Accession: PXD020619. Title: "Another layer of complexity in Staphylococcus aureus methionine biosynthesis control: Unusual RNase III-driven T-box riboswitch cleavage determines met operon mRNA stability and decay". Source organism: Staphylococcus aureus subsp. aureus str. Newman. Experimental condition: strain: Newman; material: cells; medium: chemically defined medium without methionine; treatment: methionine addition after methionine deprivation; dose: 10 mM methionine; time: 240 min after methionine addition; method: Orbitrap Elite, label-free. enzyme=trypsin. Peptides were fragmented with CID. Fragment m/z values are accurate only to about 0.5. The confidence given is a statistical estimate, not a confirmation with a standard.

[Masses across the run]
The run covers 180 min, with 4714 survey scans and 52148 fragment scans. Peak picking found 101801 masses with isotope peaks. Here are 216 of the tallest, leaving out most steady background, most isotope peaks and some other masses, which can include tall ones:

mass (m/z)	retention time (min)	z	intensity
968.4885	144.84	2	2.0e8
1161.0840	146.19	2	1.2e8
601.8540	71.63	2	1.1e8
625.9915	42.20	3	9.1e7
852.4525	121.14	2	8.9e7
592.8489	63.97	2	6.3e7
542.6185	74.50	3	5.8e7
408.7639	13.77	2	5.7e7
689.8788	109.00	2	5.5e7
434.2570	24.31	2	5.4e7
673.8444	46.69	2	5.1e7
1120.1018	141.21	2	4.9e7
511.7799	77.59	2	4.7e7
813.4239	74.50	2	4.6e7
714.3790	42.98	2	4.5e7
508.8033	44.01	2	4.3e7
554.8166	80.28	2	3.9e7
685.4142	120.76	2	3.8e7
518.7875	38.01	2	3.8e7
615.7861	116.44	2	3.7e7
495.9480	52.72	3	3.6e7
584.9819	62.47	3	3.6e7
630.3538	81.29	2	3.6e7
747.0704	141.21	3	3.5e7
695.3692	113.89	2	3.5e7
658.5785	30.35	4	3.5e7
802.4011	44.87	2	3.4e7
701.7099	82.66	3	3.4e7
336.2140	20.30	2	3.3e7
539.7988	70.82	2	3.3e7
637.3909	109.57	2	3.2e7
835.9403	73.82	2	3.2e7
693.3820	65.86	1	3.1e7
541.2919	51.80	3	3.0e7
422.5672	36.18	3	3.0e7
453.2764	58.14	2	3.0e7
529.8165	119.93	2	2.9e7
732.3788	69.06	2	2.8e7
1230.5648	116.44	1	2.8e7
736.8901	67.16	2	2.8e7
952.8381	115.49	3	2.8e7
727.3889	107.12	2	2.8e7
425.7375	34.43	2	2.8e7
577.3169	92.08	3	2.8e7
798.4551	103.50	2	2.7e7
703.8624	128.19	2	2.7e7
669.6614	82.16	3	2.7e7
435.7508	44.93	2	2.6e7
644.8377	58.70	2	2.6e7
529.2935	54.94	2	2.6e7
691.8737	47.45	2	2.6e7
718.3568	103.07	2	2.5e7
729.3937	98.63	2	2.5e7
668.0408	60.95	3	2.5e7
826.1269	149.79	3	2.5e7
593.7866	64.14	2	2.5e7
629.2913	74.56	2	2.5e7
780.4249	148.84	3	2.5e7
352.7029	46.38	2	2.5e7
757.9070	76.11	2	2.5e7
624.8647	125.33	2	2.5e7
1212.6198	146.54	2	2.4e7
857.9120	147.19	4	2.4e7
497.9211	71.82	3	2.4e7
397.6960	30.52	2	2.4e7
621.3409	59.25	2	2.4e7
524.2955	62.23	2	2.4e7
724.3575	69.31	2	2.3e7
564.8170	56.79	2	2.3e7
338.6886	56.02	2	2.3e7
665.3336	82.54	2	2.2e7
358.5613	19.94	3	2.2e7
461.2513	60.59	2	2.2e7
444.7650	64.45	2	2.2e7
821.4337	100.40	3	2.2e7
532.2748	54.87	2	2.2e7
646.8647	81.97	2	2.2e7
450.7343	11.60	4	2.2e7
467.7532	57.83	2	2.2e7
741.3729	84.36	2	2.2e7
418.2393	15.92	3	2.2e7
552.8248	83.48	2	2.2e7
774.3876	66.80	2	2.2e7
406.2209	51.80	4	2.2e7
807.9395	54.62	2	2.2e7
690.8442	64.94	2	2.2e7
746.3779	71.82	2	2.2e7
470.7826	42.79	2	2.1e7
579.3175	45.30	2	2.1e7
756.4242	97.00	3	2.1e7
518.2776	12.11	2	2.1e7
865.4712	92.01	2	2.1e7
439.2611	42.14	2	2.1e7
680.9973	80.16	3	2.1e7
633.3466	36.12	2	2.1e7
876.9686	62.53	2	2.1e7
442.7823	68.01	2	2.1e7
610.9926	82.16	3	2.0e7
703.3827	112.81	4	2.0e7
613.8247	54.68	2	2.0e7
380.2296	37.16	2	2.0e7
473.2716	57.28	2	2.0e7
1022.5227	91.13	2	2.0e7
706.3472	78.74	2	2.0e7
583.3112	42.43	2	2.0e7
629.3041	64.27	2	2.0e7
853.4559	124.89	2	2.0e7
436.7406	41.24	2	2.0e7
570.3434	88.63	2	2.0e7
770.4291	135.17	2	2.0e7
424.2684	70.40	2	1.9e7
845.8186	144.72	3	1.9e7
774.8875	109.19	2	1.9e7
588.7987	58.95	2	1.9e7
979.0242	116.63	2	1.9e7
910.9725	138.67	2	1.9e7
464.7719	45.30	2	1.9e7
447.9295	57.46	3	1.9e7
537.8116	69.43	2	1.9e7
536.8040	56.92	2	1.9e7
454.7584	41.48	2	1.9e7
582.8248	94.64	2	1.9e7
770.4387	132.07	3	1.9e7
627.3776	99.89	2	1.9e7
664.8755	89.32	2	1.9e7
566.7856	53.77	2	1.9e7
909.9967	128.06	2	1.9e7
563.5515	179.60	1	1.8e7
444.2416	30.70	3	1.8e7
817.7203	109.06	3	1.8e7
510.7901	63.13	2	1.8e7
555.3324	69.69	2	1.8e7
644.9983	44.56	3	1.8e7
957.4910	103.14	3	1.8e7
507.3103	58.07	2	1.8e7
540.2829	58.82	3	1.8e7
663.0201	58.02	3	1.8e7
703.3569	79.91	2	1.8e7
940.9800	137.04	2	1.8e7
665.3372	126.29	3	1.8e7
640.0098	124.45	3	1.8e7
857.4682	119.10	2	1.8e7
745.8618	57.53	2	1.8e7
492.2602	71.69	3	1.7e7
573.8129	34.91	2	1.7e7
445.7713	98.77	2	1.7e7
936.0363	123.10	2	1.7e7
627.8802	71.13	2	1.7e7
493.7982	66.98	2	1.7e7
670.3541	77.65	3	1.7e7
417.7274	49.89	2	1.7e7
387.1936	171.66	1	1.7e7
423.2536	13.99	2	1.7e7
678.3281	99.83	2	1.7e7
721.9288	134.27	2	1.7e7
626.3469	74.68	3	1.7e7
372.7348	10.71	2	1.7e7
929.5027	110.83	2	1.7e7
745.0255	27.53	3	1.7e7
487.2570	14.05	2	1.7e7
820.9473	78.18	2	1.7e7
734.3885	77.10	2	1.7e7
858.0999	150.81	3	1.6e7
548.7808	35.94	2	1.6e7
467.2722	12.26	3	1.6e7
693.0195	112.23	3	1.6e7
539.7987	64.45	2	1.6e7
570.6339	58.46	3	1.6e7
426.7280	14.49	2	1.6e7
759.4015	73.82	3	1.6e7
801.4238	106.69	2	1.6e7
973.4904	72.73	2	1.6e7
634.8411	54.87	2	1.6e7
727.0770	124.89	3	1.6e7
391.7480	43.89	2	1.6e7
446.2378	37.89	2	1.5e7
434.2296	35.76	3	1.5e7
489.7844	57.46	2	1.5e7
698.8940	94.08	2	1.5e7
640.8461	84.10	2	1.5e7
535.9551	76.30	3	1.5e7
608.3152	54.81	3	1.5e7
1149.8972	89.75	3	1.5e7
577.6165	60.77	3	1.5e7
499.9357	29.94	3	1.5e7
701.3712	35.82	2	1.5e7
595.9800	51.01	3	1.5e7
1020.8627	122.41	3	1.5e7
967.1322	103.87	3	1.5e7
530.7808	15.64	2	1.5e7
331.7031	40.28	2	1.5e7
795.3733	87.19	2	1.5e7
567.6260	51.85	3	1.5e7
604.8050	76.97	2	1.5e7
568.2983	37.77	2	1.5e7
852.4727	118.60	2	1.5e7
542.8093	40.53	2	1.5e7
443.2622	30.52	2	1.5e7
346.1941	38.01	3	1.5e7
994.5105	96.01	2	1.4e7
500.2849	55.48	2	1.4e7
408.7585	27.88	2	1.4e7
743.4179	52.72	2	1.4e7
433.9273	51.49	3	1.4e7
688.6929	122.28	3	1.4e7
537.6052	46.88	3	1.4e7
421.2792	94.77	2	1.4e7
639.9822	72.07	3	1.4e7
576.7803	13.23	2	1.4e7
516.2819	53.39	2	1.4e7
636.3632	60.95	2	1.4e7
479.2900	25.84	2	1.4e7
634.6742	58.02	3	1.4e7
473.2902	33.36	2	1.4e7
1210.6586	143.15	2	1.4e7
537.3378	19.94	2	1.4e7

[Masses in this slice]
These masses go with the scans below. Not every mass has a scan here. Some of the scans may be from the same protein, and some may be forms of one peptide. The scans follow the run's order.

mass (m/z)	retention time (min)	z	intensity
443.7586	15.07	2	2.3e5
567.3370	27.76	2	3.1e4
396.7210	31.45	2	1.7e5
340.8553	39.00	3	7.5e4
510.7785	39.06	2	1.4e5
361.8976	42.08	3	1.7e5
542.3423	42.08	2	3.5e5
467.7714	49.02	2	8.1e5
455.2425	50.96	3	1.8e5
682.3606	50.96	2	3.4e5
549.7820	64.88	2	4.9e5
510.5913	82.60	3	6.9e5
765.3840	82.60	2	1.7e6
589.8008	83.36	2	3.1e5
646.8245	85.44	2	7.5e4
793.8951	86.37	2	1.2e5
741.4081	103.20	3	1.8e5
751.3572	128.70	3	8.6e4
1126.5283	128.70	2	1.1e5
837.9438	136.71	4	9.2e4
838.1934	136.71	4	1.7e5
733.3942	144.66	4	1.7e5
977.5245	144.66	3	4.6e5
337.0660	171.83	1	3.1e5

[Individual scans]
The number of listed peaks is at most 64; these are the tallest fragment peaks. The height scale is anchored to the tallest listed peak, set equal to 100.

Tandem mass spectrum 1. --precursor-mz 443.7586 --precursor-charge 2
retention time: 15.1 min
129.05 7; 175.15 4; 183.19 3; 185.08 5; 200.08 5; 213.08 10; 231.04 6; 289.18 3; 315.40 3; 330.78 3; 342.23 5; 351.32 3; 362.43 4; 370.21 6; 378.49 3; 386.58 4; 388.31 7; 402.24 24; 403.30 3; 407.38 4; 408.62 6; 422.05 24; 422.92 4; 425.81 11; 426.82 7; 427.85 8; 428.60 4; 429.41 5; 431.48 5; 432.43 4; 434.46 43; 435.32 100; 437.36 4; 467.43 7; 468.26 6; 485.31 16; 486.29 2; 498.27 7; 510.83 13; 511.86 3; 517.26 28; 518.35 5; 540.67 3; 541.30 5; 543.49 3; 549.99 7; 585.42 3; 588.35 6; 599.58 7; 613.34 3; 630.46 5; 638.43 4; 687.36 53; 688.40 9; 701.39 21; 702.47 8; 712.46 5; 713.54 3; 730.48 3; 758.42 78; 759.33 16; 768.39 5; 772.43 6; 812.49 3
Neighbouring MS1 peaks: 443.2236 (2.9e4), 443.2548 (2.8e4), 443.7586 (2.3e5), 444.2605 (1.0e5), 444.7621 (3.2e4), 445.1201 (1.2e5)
First choice: KAGIDINR
Chance of being right: 99%
Source protein: Large ribosomal subunit protein bL20 (rplT, A6QHL2)
Peak assignments:
| m/z | ion |
|---|---|
| 758.42 | y7 |
| 687.36 | y6 |
| 434.46 | precursor-H2O^2+ |
| 517.26 | y4 |
| 402.24 | y3 |
| 485.31 | b5 |
| 759.33 | y7 M+1 |
| 688.40 | y6 M+1 |
| 370.21 | b4 |
| 342.23 | a4 |
| 518.35 | y4 M+1 |
| 712.46 | b7 |
| 200.08 | b2 |
| 175.15 | y1 |
| 403.30 | y3 M+1 |
| 713.54 | b7 M+1 |
| 613.34 | y5-NH3 |
| 289.18 | y2 |
| 183.19 | b2-NH3 |
| 486.29 | b5 M+1 |

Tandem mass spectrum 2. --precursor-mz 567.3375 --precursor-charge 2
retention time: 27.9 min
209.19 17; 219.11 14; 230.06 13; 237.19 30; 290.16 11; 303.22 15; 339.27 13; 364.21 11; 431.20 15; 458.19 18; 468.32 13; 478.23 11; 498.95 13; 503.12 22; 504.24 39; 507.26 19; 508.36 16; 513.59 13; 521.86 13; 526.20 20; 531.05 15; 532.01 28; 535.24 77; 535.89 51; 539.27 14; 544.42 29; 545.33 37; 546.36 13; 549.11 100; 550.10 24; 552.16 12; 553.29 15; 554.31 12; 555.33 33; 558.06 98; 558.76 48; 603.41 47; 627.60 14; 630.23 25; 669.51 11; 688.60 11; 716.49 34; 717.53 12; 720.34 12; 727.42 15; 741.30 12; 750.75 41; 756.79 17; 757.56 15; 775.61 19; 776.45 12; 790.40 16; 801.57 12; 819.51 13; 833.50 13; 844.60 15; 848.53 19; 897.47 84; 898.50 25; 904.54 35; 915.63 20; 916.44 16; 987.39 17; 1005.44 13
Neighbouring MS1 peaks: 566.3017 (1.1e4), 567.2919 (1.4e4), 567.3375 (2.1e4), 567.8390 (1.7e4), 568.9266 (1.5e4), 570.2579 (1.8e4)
First choice: AFAQLVTK[Carbamidomethyl]AK
Chance of being right: 70%
Source protein: Large ribosomal subunit protein bL20 (rplT, A6QHL2), if the peptide is right
Peak assignments:
| m/z | ion |
|---|---|
| 558.06 | precursor-H2O^2+ |
| 603.41 | y5 |
| 504.24 | y4 |
| 716.49 | y6 |
| 532.01 | y9^2+ |
| 915.63 | y8 |
| 844.60 | y7 |
| 219.11 | b2 |
| 717.53 | y6 M+1 |
| 290.16 | b3 |

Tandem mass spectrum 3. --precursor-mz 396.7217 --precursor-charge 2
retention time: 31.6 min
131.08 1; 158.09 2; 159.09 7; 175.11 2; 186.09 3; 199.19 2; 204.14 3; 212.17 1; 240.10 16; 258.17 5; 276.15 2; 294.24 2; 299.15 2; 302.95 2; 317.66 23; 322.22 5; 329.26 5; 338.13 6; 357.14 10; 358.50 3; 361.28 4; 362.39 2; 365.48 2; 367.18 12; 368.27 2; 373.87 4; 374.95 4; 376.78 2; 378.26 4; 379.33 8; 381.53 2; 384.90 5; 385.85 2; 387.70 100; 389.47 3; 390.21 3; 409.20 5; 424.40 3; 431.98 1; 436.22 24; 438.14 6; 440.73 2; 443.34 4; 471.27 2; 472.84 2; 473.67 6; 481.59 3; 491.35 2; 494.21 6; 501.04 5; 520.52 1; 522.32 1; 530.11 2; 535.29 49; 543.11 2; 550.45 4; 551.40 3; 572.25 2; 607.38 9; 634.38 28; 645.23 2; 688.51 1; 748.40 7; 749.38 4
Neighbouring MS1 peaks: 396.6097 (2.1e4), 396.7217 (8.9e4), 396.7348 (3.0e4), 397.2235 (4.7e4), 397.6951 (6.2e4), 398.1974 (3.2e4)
First choice: ASVVNFR
Chance of being right: 99%
Source protein: Siderophore compound ABC transporter binding protein (sirA, A0A0H3K629)
Peak assignments:
| m/z | ion |
|---|---|
| 387.70 | precursor-H2O^2+ |
| 535.29 | y4 |
| 634.38 | y5 |
| 436.22 | y3 |
| 317.66 | y5^2+ |
| 240.10 | b3-H2O |
| 357.14 | b4 |
| 159.09 | b2 |
| 329.26 | a4 |
| 322.22 | y2 |
| 258.17 | b3 |
| 158.09 | y1-NH3 |
| 471.27 | b5 |

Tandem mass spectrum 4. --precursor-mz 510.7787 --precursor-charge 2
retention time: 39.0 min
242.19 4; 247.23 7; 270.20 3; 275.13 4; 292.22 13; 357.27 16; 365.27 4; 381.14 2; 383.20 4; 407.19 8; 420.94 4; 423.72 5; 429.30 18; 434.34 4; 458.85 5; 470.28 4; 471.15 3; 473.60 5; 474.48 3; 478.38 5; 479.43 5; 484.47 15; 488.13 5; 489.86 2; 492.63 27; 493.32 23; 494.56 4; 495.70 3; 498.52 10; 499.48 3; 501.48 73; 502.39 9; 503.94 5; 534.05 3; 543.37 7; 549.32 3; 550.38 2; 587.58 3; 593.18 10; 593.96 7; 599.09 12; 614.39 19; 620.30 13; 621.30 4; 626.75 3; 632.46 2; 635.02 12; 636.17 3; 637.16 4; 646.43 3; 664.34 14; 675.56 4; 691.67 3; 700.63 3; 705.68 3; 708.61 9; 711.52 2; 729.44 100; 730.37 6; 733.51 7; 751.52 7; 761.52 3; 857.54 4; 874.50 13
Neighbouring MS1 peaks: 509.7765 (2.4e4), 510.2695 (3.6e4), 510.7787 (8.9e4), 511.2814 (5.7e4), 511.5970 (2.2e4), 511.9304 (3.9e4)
First choice: YKDAWPLK
Chance of being right: 99%
Source protein: Siderophore compound ABC transporter binding protein (sirA, A0A0H3K629)
Peak assignments:
| m/z | ion |
|---|---|
| 729.44 | y6 |
| 501.48 | precursor-H2O^2+ |
| 614.39 | y5 |
| 429.30 | y7^2+ |
| 357.27 | y3 |
| 664.34 | b5 |
| 292.22 | b2 |
| 874.50 | b7 |
| 407.19 | b3 |
| 543.37 | y4 |
| 730.37 | y6 M+1 |
| 478.38 | b4 |
| 275.13 | b2-NH3 |
| 242.19 | y2-H2O |
| 761.52 | b6 |

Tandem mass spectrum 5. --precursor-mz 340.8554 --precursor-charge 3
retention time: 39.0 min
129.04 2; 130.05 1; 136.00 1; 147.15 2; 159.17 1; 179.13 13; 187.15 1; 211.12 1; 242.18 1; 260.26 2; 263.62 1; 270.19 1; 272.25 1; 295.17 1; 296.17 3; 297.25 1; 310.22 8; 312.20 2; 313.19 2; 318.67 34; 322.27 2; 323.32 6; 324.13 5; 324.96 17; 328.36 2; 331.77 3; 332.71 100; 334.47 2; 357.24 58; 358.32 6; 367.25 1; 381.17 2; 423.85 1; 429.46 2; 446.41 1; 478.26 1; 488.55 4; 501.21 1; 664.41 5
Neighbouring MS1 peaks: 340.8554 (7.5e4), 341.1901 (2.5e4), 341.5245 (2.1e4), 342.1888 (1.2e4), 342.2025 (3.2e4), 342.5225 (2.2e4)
First choice: YKDAWPLK
Chance of being right: 99%
Source protein: Siderophore compound ABC transporter binding protein (sirA, A0A0H3K629)
Peak assignments:
| m/z | ion |
|---|---|
| 332.71 | b5^2+ |
| 357.24 | y3 |
| 179.13 | y3^2+ |
| 358.32 | y3 M+1 |
| 664.41 | b5 |
| 260.26 | y2 |

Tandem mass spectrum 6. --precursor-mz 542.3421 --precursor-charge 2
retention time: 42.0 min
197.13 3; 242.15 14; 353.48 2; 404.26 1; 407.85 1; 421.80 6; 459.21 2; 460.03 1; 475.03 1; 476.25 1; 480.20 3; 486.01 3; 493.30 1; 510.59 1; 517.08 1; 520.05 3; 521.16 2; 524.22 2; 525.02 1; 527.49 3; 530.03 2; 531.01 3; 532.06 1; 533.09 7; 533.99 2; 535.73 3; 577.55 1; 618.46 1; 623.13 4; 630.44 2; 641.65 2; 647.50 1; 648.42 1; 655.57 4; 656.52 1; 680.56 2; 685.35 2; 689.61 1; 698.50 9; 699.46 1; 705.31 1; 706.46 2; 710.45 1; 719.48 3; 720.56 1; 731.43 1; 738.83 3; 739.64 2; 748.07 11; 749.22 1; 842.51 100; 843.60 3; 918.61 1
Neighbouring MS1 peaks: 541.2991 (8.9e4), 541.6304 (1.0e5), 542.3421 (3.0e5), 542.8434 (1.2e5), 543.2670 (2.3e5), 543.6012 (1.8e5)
First choice: LKPDLIVASK
Chance of being right: 95%
Source protein: Siderophore compound ABC transporter binding protein (sirA, A0A0H3K629)
Peak assignments:
| m/z | ion |
|---|---|
| 842.51 | y8 |
| 242.15 | b2 |
| 421.80 | y8^2+ |
| 843.60 | y8 M+1 |
| 486.01 | y9^2+ |
| 630.44 | y6 |

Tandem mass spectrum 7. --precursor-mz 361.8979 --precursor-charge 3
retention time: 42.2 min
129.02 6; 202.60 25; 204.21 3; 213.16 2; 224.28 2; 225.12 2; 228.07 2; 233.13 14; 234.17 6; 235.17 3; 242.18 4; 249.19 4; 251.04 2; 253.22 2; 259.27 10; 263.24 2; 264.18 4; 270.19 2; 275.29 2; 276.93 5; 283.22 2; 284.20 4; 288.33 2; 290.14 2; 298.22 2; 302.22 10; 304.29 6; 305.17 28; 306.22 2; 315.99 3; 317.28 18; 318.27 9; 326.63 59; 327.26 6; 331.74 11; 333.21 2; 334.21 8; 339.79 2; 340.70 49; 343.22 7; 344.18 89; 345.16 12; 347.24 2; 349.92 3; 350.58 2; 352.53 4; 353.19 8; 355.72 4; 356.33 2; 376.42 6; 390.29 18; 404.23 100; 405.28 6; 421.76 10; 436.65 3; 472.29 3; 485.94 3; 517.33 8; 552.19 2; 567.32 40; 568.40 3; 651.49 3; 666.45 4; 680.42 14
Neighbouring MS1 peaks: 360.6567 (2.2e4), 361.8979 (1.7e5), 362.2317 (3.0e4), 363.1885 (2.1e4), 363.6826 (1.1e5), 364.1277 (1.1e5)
The same neutral mass as scan 6, in a different charge state and at about the same time. Shared peaks include that scan's b2, y8^2+ and y9^2+.
First choice: LKPDLIVASK
Chance of being right: 99%
Source protein: Siderophore compound ABC transporter binding protein (sirA, A0A0H3K629)
Peak assignments:
| m/z | ion |
|---|---|
| 404.23 | y4 |
| 340.70 | b6^2+ |
| 567.32 | b5 |
| 305.17 | y3 |
| 202.60 | y4^2+ |
| 390.29 | b7^2+ |
| 680.42 | b6 |
| 331.74 | b6-H2O^2+ |
| 259.27 | y5^2+ |
| 421.76 | y8^2+ |
| 517.33 | y5 |
| 405.28 | y4 M+1 |
| 284.20 | b5^2+ |
| 242.18 | b2 |
| 485.94 | y9^2+ |
| 568.40 | b5 M+1 |
| 225.12 | b2-NH3 |

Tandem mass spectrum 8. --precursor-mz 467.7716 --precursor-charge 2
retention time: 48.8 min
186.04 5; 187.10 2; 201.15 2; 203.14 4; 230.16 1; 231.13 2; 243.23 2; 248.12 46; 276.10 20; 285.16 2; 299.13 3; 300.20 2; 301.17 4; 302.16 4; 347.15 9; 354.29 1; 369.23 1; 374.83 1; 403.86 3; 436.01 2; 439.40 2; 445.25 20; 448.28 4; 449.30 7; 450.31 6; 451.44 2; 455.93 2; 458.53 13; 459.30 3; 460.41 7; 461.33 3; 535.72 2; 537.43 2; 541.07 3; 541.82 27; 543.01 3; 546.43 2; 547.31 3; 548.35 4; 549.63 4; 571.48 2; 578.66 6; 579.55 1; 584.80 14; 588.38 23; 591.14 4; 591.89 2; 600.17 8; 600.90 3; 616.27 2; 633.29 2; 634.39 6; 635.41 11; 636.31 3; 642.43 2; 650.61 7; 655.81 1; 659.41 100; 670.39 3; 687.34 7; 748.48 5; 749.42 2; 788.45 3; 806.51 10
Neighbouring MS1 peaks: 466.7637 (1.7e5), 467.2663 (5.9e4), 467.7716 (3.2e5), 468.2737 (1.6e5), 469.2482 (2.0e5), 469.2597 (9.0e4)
First choice: [Carbamidomethyl]-AFAQLVTK
Chance of being right: 75%
Source protein: Large ribosomal subunit protein bL20 (rplT, A6QHL2), if the peptide is right
Peak assignments:
| m/z | ion |
|---|---|
| 659.41 | y6 |
| 248.12 | y2 or a2 |
| 588.38 | y5 |
| 276.10 | b2 |
| 458.53 | precursor-H2O^2+ |
| 806.51 | y7 |
| 347.15 | b3 or y3 |
| 687.34 | b6 |
| 460.41 | y4 |
| 403.86 | y7^2+ |
| 670.39 | b6-NH3 |
| 461.33 | y4 M+1 |
| 642.43 | y6-NH3 |

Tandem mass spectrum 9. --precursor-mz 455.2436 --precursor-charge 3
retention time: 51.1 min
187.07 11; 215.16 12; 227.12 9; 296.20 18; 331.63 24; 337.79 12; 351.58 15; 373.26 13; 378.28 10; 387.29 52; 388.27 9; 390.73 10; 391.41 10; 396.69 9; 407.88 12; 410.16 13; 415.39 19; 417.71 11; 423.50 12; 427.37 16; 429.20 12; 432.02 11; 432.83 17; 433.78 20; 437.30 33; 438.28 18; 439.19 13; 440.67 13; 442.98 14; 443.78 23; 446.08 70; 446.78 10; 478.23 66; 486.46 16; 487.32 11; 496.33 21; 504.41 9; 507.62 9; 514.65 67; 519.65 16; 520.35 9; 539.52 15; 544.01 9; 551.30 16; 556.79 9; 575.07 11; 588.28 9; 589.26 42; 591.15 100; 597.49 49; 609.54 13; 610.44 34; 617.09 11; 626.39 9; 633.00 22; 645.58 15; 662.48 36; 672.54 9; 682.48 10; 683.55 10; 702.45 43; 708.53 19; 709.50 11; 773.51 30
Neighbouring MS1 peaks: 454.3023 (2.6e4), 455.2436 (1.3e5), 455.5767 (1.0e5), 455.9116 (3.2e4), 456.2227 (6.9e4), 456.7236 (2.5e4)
First choice: KMLSEIAISDEK
Chance of being right: 99%
Source protein: Large ribosomal subunit protein bL20 (rplT, A6QHL2)
Peak assignments:
| m/z | ion |
|---|---|
| 591.15 | y5 |
| 478.23 | y4 |
| 387.29 | b7^2+ |
| 702.45 | b6 |
| 589.26 | b5 |
| 662.48 | y6 |
| 773.51 | b7 |
| 331.63 | y6^2+ |
| 443.78 | b8^2+ or y8-H2O^2+ |
| 496.33 | y9^2+ |
| 609.54 | b11^2+ or y11-H2O^2+ |
| 373.26 | b3 |
| 391.41 | y3 |

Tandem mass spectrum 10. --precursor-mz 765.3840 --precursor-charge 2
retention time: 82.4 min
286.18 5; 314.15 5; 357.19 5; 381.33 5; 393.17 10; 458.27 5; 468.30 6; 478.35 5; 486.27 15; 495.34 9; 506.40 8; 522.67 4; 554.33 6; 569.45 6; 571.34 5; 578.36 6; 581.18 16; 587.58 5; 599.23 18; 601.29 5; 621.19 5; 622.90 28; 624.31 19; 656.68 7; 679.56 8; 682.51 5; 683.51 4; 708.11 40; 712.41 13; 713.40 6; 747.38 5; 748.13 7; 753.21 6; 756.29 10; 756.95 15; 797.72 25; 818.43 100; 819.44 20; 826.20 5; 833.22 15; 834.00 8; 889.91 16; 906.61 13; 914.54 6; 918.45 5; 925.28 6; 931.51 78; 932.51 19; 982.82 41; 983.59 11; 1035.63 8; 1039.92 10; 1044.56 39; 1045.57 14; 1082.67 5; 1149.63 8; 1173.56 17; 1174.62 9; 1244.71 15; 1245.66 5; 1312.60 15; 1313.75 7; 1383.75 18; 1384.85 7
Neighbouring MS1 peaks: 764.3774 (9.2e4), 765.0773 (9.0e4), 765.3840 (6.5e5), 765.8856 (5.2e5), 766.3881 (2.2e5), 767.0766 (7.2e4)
First choice: DGIAEILGHENYAK
Chance of being right: 99%
Source protein: Uncharacterized protein (NWMN_1135, A0A0H3KCE0)
Peak assignments:
| m/z | ion |
|---|---|
| 818.43 | y7 |
| 931.51 | y8 |
| 708.11 | y13^2+ |
| 1044.56 | y9 |
| 622.90 | y11^2+ |
| 819.44 | y7 M+1 |
| 932.51 | y8 M+1 |
| 624.31 | y5 |
| 1383.75 | b13 |
| 599.23 | b6 |
| 1173.56 | y10 |
| 581.18 | b6-H2O |
| 1312.60 | b12 |
| 1244.71 | y11 |
| 486.27 | b5 |
| 1045.57 | y9 M+1 |
| 906.61 | b9 |
| 712.41 | b7 |
| 756.29 | precursor-H2O^2+ |
| 495.34 | y4 |
| 1174.62 | y10 M+1 |
| 679.56 | y12^2+ |
| 1149.63 | b11 |
| 1035.63 | b10 |
| 1384.85 | b13 M+1 |
| 1313.75 | b12 M+1 |
| 713.40 | b7 M+1 |
| 578.36 | y10-H2O^2+ |
| 468.30 | b5-H2O |
| 914.54 | y8-NH3 |
| 357.19 | b4 |
| 1245.66 | y11 M+1 |
| 458.27 | a5 |
| 478.35 | y4-NH3 |
| 571.34 | a6 |
| 381.33 | y3 |
| 286.18 | b3 |

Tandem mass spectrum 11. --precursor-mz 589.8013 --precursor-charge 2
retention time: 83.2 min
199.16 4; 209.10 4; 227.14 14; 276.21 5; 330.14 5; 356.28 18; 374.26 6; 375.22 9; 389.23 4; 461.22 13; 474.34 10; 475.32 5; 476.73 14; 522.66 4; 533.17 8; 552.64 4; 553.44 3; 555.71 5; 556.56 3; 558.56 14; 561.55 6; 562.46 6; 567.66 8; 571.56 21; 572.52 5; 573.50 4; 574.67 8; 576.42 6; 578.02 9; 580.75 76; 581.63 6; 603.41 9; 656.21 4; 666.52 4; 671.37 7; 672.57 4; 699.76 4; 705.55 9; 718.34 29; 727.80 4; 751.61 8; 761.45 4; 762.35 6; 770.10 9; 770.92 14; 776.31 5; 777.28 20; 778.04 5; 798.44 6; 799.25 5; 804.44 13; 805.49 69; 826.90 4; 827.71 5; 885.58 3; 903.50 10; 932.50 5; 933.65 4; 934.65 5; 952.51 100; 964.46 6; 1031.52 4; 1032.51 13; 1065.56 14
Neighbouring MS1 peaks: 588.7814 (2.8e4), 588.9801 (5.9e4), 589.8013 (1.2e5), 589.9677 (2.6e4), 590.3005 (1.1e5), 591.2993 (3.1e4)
First choice: MNKTSNRAEK
Chance of being right: 65%
Source protein: Uncharacterized protein (SUM_0032, E4PYK5), if the peptide is right
Peak assignments:
| m/z | ion |
|---|---|
| 580.75 | precursor-H2O^2+ |
| 805.49 | y7 |
| 356.28 | b3-H2O |
| 1032.51 | b9 |
| 804.44 | a7 |
| 903.50 | b8 |
| 562.46 | b5 |
| 374.26 | b3 |
| 276.21 | y2 |
| 885.58 | b8-H2O |

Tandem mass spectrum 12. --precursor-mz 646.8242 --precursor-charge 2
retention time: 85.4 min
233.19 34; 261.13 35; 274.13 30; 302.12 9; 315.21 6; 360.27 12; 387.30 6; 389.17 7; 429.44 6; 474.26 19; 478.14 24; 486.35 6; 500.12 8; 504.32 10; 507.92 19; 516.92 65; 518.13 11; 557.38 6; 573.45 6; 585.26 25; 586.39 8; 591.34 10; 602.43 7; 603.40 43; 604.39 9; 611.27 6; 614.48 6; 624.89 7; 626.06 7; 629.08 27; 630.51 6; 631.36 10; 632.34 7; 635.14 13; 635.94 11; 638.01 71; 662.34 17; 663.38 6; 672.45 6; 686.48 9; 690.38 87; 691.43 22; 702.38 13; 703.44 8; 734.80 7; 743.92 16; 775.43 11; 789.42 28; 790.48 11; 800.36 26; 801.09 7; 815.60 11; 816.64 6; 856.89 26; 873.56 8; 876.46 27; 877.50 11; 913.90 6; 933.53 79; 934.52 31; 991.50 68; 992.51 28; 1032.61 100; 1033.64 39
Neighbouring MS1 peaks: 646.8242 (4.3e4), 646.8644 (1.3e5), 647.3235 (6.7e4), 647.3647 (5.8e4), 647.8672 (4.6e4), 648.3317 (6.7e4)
First choice: [Carbamidomethyl]-MLSEIAISDEK
Chance of being right: 35%
Other contenders: M[Carbamidomethyl]LSEIAISDEK, probability 35%
Positional isomers that this scan does not fully resolve.
Source protein: Large ribosomal subunit protein bL20 (rplT, A6QHL2), if the peptide is right
Peak assignments for the leading candidate:
| m/z | ion |
|---|---|
| 638.01 | precursor-H2O^2+ |
| 991.50 | y9 |
| 274.13 | a2 |
| 992.51 | y9 M+1 |
| 478.14 | y4 |
| 662.34 | y6 |
| 702.38 | b6 |
| 775.43 | y7 |
| 815.60 | b7 |
| 591.34 | y5 |
| 631.36 | b5 |
| 302.12 | b2 |
| 500.12 | b4-H2O |
| 703.44 | b6 M+1 |
| 389.17 | b3 |
| 663.38 | y6 M+1 |
| 816.64 | b7 M+1 |
| 573.45 | y5-H2O |

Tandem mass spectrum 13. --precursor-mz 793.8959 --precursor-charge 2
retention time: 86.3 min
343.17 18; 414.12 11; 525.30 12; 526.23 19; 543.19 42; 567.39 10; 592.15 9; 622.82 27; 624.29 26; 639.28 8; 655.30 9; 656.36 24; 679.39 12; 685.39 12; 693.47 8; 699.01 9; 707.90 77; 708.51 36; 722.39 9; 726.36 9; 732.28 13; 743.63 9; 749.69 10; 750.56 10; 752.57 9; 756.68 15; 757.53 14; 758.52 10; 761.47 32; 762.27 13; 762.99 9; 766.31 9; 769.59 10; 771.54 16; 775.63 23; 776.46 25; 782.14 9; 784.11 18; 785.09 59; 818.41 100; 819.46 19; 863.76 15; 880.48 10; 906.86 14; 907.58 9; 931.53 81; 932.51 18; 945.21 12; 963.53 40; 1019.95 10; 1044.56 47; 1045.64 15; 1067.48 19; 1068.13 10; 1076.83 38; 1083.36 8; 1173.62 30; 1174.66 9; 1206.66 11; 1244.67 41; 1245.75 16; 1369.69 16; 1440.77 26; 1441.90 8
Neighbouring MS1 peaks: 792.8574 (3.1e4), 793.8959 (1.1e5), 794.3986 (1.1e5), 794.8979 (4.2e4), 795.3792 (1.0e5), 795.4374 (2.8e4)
First choice: D[Carbamidomethyl]GIAEILGHENYAK
Chance of being right: 50%
Other contenders: [Carbamidomethyl]-DGIAEILGHENYAK, probability 40%
Positional isomers that this scan does not fully resolve.
Source protein: Uncharacterized protein (NWMN_1135, A0A0H3KCE0)
Peak assignments for the leading candidate:
| m/z | ion |
|---|---|
| 818.41 | y7 |
| 931.53 | y8 |
| 707.90 | y13^2+ |
| 785.09 | precursor-H2O^2+ |
| 1044.56 | y9 |
| 543.19 | b5 |
| 1244.67 | y11 |
| 963.53 | b9 |
| 761.47 | y6 |
| 1173.62 | y10 |
| 622.82 | y11^2+ |
| 1440.77 | b13 |
| 624.29 | y5 |
| 656.36 | b6 |
| 819.46 | y7 M+1 |
| 932.51 | y8 M+1 |
| 343.17 | b3 |
| 1369.69 | b12 |
| 1245.75 | y11 M+1 |
| 1045.64 | y9 M+1 |
| 762.27 | y6 M+1 |
| 679.39 | y12^2+ |
| 525.30 | b5-H2O |
| 685.39 | b12^2+ |
| 414.12 | b4 |
| 1206.66 | b11 |
| 769.59 | b7 |
| 1174.66 | y10 M+1 |
| 1441.90 | b13 M+1 |

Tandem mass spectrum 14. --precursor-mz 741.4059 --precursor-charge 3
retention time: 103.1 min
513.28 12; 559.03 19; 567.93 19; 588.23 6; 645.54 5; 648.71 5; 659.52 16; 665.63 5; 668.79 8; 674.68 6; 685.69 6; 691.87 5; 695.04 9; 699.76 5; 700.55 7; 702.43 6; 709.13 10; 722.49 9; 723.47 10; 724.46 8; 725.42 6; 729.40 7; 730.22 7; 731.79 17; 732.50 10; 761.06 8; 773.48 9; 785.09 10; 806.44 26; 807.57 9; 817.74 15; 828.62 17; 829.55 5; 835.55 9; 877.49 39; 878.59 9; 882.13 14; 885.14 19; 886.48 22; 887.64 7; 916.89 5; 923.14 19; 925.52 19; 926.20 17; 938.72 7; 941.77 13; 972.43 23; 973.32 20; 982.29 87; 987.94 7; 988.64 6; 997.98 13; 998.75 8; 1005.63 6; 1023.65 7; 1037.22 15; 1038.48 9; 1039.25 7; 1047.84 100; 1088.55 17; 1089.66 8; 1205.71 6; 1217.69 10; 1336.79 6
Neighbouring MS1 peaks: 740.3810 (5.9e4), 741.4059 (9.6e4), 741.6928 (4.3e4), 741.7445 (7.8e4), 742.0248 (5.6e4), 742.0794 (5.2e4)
Against scan 9, this peptide measures about 858.49 Da heavier. Shared peaks include that scan's b6. Moved by the same mass, divided by the ion's charge: that scan's y4 to 1336.79 (y12 here), y6^2+ to 761.06 (y14^2+ here), y9^2+ to 925.52 (y17^2+ here).
First choice: KMLSEIAISDEKAFAQLVTK
Chance of being right: 99%
Source protein: Large ribosomal subunit protein bL20 (rplT, A6QHL2)
Peak assignments:
| m/z | ion |
|---|---|
| 1047.84 | y19^2+ |
| 982.29 | y18^2+ |
| 877.49 | y8 |
| 806.44 | y7 |
| 886.48 | b8 |
| 925.52 | y17^2+ |
| 567.93 | y10^2+ |
| 1088.55 | b10 |
| 659.52 | y6 |
| 817.74 | y15^2+ or b15^2+ |
| 882.13 | y16^2+ or b16^2+ |
| 709.13 | b13^2+ |
| 1217.69 | b11 |
| 807.57 | y7 M+1 |
| 878.59 | y8 M+1 |
| 1038.48 | b19^2+ or y19-H2O^2+ |
| 773.48 | b7 or b14-H2O^2+ |
| 668.79 | y12^2+ |
| 1089.66 | b10 M+1 |
| 761.06 | y14^2+ |
| 938.72 | b17^2+ |
| 887.64 | b8 M+1 |
| 987.94 | b18^2+ |
| 1005.63 | y9 |
| 1336.79 | y12 |
| 702.43 | b6 |

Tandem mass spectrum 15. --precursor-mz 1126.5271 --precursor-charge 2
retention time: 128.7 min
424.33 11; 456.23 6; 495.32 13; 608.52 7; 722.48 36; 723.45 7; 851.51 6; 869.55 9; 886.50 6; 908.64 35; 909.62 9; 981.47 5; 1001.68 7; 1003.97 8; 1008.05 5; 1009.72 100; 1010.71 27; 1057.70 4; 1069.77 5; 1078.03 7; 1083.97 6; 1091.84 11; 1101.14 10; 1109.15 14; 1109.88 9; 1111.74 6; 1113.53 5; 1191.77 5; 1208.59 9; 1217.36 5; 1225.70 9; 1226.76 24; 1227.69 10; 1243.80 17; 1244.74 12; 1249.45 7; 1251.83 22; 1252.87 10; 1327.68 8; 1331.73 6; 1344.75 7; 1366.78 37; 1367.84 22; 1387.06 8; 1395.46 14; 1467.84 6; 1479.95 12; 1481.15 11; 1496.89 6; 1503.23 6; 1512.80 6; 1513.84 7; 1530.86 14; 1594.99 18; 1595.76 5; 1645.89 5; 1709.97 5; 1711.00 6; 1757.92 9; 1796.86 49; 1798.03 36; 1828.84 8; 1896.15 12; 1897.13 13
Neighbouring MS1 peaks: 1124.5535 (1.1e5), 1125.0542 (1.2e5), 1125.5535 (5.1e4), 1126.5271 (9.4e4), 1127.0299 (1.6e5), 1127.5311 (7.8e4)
First choice: NNQVSDDLDEITWNLAGGYK
Chance of being right: 99%
Source protein: Siderophore compound ABC transporter binding protein (sirA, A0A0H3K629)
Peak assignments:
| m/z | ion |
|---|---|
| 1009.72 | y9 |
| 1796.86 | y16 |
| 1366.78 | y12 |
| 1798.03 | y16 M+1 |
| 722.48 | y7 |
| 908.64 | y8 |
| 1010.71 | y9 M+1 |
| 1226.76 | b11-NH3 |
| 1251.83 | y11 |
| 1367.84 | y12 M+1 |
| 1594.99 | y14 |
| 1243.80 | b11 |
| 1530.86 | b13 |
| 1897.13 | y17 M+1 |
| 495.32 | y5 |
| 1896.15 | y17 |
| 1244.74 | b11 M+1 |
| 1479.95 | y13 |
| 424.33 | y4 |
| 1481.15 | y13 M+1 |
| 1252.87 | y11 M+1 |
| 1227.69 | b11-NH3 M+1 |
| 1757.92 | b15 |
| 909.62 | y8 M+1 |
| 1225.70 | b11-H2O |
| 869.55 | b8-NH3 |
| 1327.68 | b12-NH3 |
| 1828.84 | b16 |
| 1001.68 | b9 |
| 608.52 | y6 |
| 723.45 | y7 M+1 |
| 1344.75 | b12 |
| 1513.84 | b13-NH3 |
| 1512.80 | b13-H2O |
| 1711.00 | y15 M+1 |
| 456.23 | b4 |
| 886.50 | b8 |
| 1113.53 | b10-NH3 |
| 1709.97 | y15 |
| 1069.77 | y19^2+ |

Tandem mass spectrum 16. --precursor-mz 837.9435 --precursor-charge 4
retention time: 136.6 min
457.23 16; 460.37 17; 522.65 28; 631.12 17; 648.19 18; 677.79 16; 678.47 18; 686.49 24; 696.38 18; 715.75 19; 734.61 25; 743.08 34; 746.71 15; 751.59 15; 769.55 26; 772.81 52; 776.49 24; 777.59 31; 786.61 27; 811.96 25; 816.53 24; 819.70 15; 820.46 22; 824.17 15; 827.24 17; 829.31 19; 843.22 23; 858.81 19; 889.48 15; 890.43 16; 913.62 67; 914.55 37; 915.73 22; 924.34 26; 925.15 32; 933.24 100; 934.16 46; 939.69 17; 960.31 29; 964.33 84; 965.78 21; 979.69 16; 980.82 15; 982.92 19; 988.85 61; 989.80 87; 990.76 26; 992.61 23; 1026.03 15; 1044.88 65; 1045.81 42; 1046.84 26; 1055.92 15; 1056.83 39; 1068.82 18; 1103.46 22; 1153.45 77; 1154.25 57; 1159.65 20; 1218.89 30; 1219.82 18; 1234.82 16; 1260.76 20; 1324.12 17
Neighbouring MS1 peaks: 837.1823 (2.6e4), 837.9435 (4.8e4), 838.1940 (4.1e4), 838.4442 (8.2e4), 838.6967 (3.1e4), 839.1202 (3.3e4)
First choice: FDRDNKPGITNLISIYAGLTDMPIKDIEAK
Chance of being right: 99%
Source protein: Tryptophan--tRNA ligase (trpS, P67592)
Peak assignments:
| m/z | ion |
|---|---|
| 933.24 | y17^2+ |
| 989.80 | y18^2+ |
| 1153.45 | b21^2+ or y21^2+ |
| 913.62 | y8 |
| 988.85 | b18^2+ |
| 914.55 | y8 M+1 |
| 743.08 | b13^2+ |
| 1218.89 | b22^2+ |
| 960.31 | b17^2+ |
| 786.61 | b14^2+ |
| 776.49 | b6 |
| 686.49 | b12^2+ or y6-NH3 |
| 816.53 | y7 |
| 843.22 | b15^2+ |
| 1103.46 | y20^2+ |
| 1159.65 | y10 |
| 1260.76 | y11 |
| 858.81 | y24^3+ |
| 648.19 | b5 |
| 460.37 | y4 |
| 631.12 | y11^2+ or b5-NH3 |
| 1324.12 | b24^2+ |
| 979.69 | b18-H2O^2+ |
| 751.59 | y14^2+ |
| 889.48 | y16^2+ |

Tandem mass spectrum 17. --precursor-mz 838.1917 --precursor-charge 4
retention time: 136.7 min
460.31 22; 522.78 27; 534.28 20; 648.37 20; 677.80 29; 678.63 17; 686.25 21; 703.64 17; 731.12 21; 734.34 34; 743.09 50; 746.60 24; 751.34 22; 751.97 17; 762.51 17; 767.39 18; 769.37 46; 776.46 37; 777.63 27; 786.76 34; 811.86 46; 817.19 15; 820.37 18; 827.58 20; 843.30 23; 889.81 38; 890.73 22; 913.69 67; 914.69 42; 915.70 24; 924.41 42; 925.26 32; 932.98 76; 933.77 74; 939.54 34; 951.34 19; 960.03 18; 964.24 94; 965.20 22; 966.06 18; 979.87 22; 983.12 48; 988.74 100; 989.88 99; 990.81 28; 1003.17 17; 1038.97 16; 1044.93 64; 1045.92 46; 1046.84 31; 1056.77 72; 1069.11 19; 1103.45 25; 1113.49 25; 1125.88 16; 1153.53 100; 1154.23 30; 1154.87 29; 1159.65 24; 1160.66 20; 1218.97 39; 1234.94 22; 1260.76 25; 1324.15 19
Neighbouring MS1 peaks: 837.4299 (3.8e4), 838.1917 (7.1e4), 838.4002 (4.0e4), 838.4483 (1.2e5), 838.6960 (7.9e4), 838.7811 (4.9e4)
First choice: FDRDNKPGITNLISIYAGLTDMPIKDIEAK via the M+1 peak
Chance of being right: 50%
Other contenders: FDRDNKPGITN[Deamidated]LISIYAGLTDMPIKDIEAK, probability 45%
Either deamidation, or the instrument picked a heavier isotope.
Source protein: Tryptophan--tRNA ligase (trpS, P67592)
Peak assignments for the leading candidate:
| m/z | ion |
|---|---|
| 1153.53 | b21^2+ or y21^2+ |
| 988.74 | b18^2+ |
| 964.24 | b26^3+ |
| 932.98 | y17^2+ |
| 913.69 | y8 |
| 743.09 | b13^2+ |
| 769.37 | b21^3+ |
| 914.69 | y8 M+1 |
| 1218.97 | b22^2+ |
| 889.81 | y16^2+ |
| 776.46 | b6 |
| 786.76 | b14^2+ |
| 939.54 | y26^3+ |
| 1103.45 | y20^2+ |
| 1260.76 | y11 |
| 1159.65 | y10 |
| 843.30 | b15^2+ |
| 979.87 | b18-H2O^2+ |
| 460.31 | y4 |
| 731.12 | b20^3+ |
| 1160.66 | y10 M+1 |
| 648.37 | b5 |
| 534.28 | b4 |
| 951.34 | b17-H2O^2+ |
| 1324.15 | b24^2+ |
| 960.03 | b17^2+ |
| 703.64 | y6 |

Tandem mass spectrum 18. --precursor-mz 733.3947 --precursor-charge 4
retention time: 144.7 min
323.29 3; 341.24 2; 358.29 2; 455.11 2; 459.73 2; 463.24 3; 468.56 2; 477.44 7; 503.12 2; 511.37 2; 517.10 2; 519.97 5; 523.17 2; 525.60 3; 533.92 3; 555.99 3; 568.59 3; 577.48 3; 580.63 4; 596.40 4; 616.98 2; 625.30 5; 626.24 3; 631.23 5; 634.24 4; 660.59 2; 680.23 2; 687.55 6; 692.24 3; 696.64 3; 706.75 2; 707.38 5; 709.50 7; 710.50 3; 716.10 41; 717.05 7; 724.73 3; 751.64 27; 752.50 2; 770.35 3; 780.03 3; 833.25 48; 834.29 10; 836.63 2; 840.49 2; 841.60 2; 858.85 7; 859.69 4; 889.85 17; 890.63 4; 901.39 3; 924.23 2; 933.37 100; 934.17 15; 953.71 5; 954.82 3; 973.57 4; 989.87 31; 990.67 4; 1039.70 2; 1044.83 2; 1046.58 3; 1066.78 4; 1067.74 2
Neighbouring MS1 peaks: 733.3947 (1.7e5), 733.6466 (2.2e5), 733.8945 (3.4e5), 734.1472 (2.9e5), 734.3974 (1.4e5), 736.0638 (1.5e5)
Compared with scan 16, this peptide measures about 418.20 Da lighter. Shared peaks include scan 16's y14^2+, y16^2+, y17^2+ and y18^2+.
First choice: DNKPGITNLISIYAGLTDMPIKDIEAK
Chance of being right: 99%
Source protein: Tryptophan--tRNA ligase (trpS, P67592)
Peak assignments:
| m/z | ion |
|---|---|
| 933.37 | y17^2+ |
| 833.25 | y15^2+ |
| 716.10 | y13^2+ |
| 989.87 | y18^2+ |
| 751.64 | y14^2+ |
| 889.85 | y16^2+ |
| 709.50 | b7-NH3 |
| 953.71 | b9 |
| 1066.78 | b10 |
| 710.50 | b7-NH3 M+1 |
| 954.82 | b9 M+1 |
| 1067.74 | b10 M+1 |
| 840.49 | b8 |

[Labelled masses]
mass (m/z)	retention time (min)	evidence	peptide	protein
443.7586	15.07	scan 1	KAGIDINR	rplT
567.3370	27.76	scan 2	AFAQLVTK[Carbamidomethyl]AK (uncertain)	rplT, if the peptide is right
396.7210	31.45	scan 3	ASVVNFR	sirA
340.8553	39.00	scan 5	YKDAWPLK	sirA
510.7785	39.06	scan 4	YKDAWPLK	sirA
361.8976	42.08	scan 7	LKPDLIVASK	sirA
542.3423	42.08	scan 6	LKPDLIVASK	sirA
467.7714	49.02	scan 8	[Carbamidomethyl]-AFAQLVTK (uncertain)	rplT, if the peptide is right
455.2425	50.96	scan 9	KMLSEIAISDEK	rplT
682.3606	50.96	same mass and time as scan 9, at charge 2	KMLSEIAISDEK	rplT
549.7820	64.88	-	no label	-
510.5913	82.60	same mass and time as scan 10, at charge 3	DGIAEILGHENYAK	Uncharacterized protein (A0A0H3KCE0)
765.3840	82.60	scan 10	DGIAEILGHENYAK	Uncharacterized protein (A0A0H3KCE0)
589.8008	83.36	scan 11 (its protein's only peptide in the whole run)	MNKTSNRAEK (uncertain)	Uncharacterized protein (E4PYK5), if the peptide is right (rests on one peptide)
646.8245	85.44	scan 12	[Carbamidomethyl]-MLSEIAISDEK (only a guess)	rplT, if the peptide is right
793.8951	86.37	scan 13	D[Carbamidomethyl]GIAEILGHENYAK (site uncertain)	Uncharacterized protein (A0A0H3KCE0)
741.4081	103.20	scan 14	KMLSEIAISDEKAFAQLVTK	rplT
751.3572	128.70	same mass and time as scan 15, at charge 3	NNQVSDDLDEITWNLAGGYK	sirA
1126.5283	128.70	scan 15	NNQVSDDLDEITWNLAGGYK	sirA
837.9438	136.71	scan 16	FDRDNKPGITNLISIYAGLTDMPIKDIEAK	trpS
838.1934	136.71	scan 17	FDRDNKPGITNLISIYAGLTDMPIKDIEAK via the M+1 peak (uncertain)	trpS
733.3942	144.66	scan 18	DNKPGITNLISIYAGLTDMPIKDIEAK	trpS
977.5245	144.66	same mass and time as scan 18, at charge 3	DNKPGITNLISIYAGLTDMPIKDIEAK	trpS
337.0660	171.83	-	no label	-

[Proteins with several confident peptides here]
- Scans 1, 9 and 14: 3 peptides of Large ribosomal subunit protein bL20 (rplT, A6QHL2). These scans cover residues 85-112 of its 118 residues. Scans 2, 8 and 12 may belong here too.
- Scans 3, 4, 5, 6, 7 and 15: 4 peptides of Siderophore compound ABC transporter binding protein (sirA, A0A0H3K629). These scans cover residues 114-123, 187-201 and 291-310 of its 330 residues.
- Scans 16, 17 and 18: 2 peptides of Tryptophan--tRNA ligase (trpS, P67592). These scans cover residues 231-260 of its 329 residues.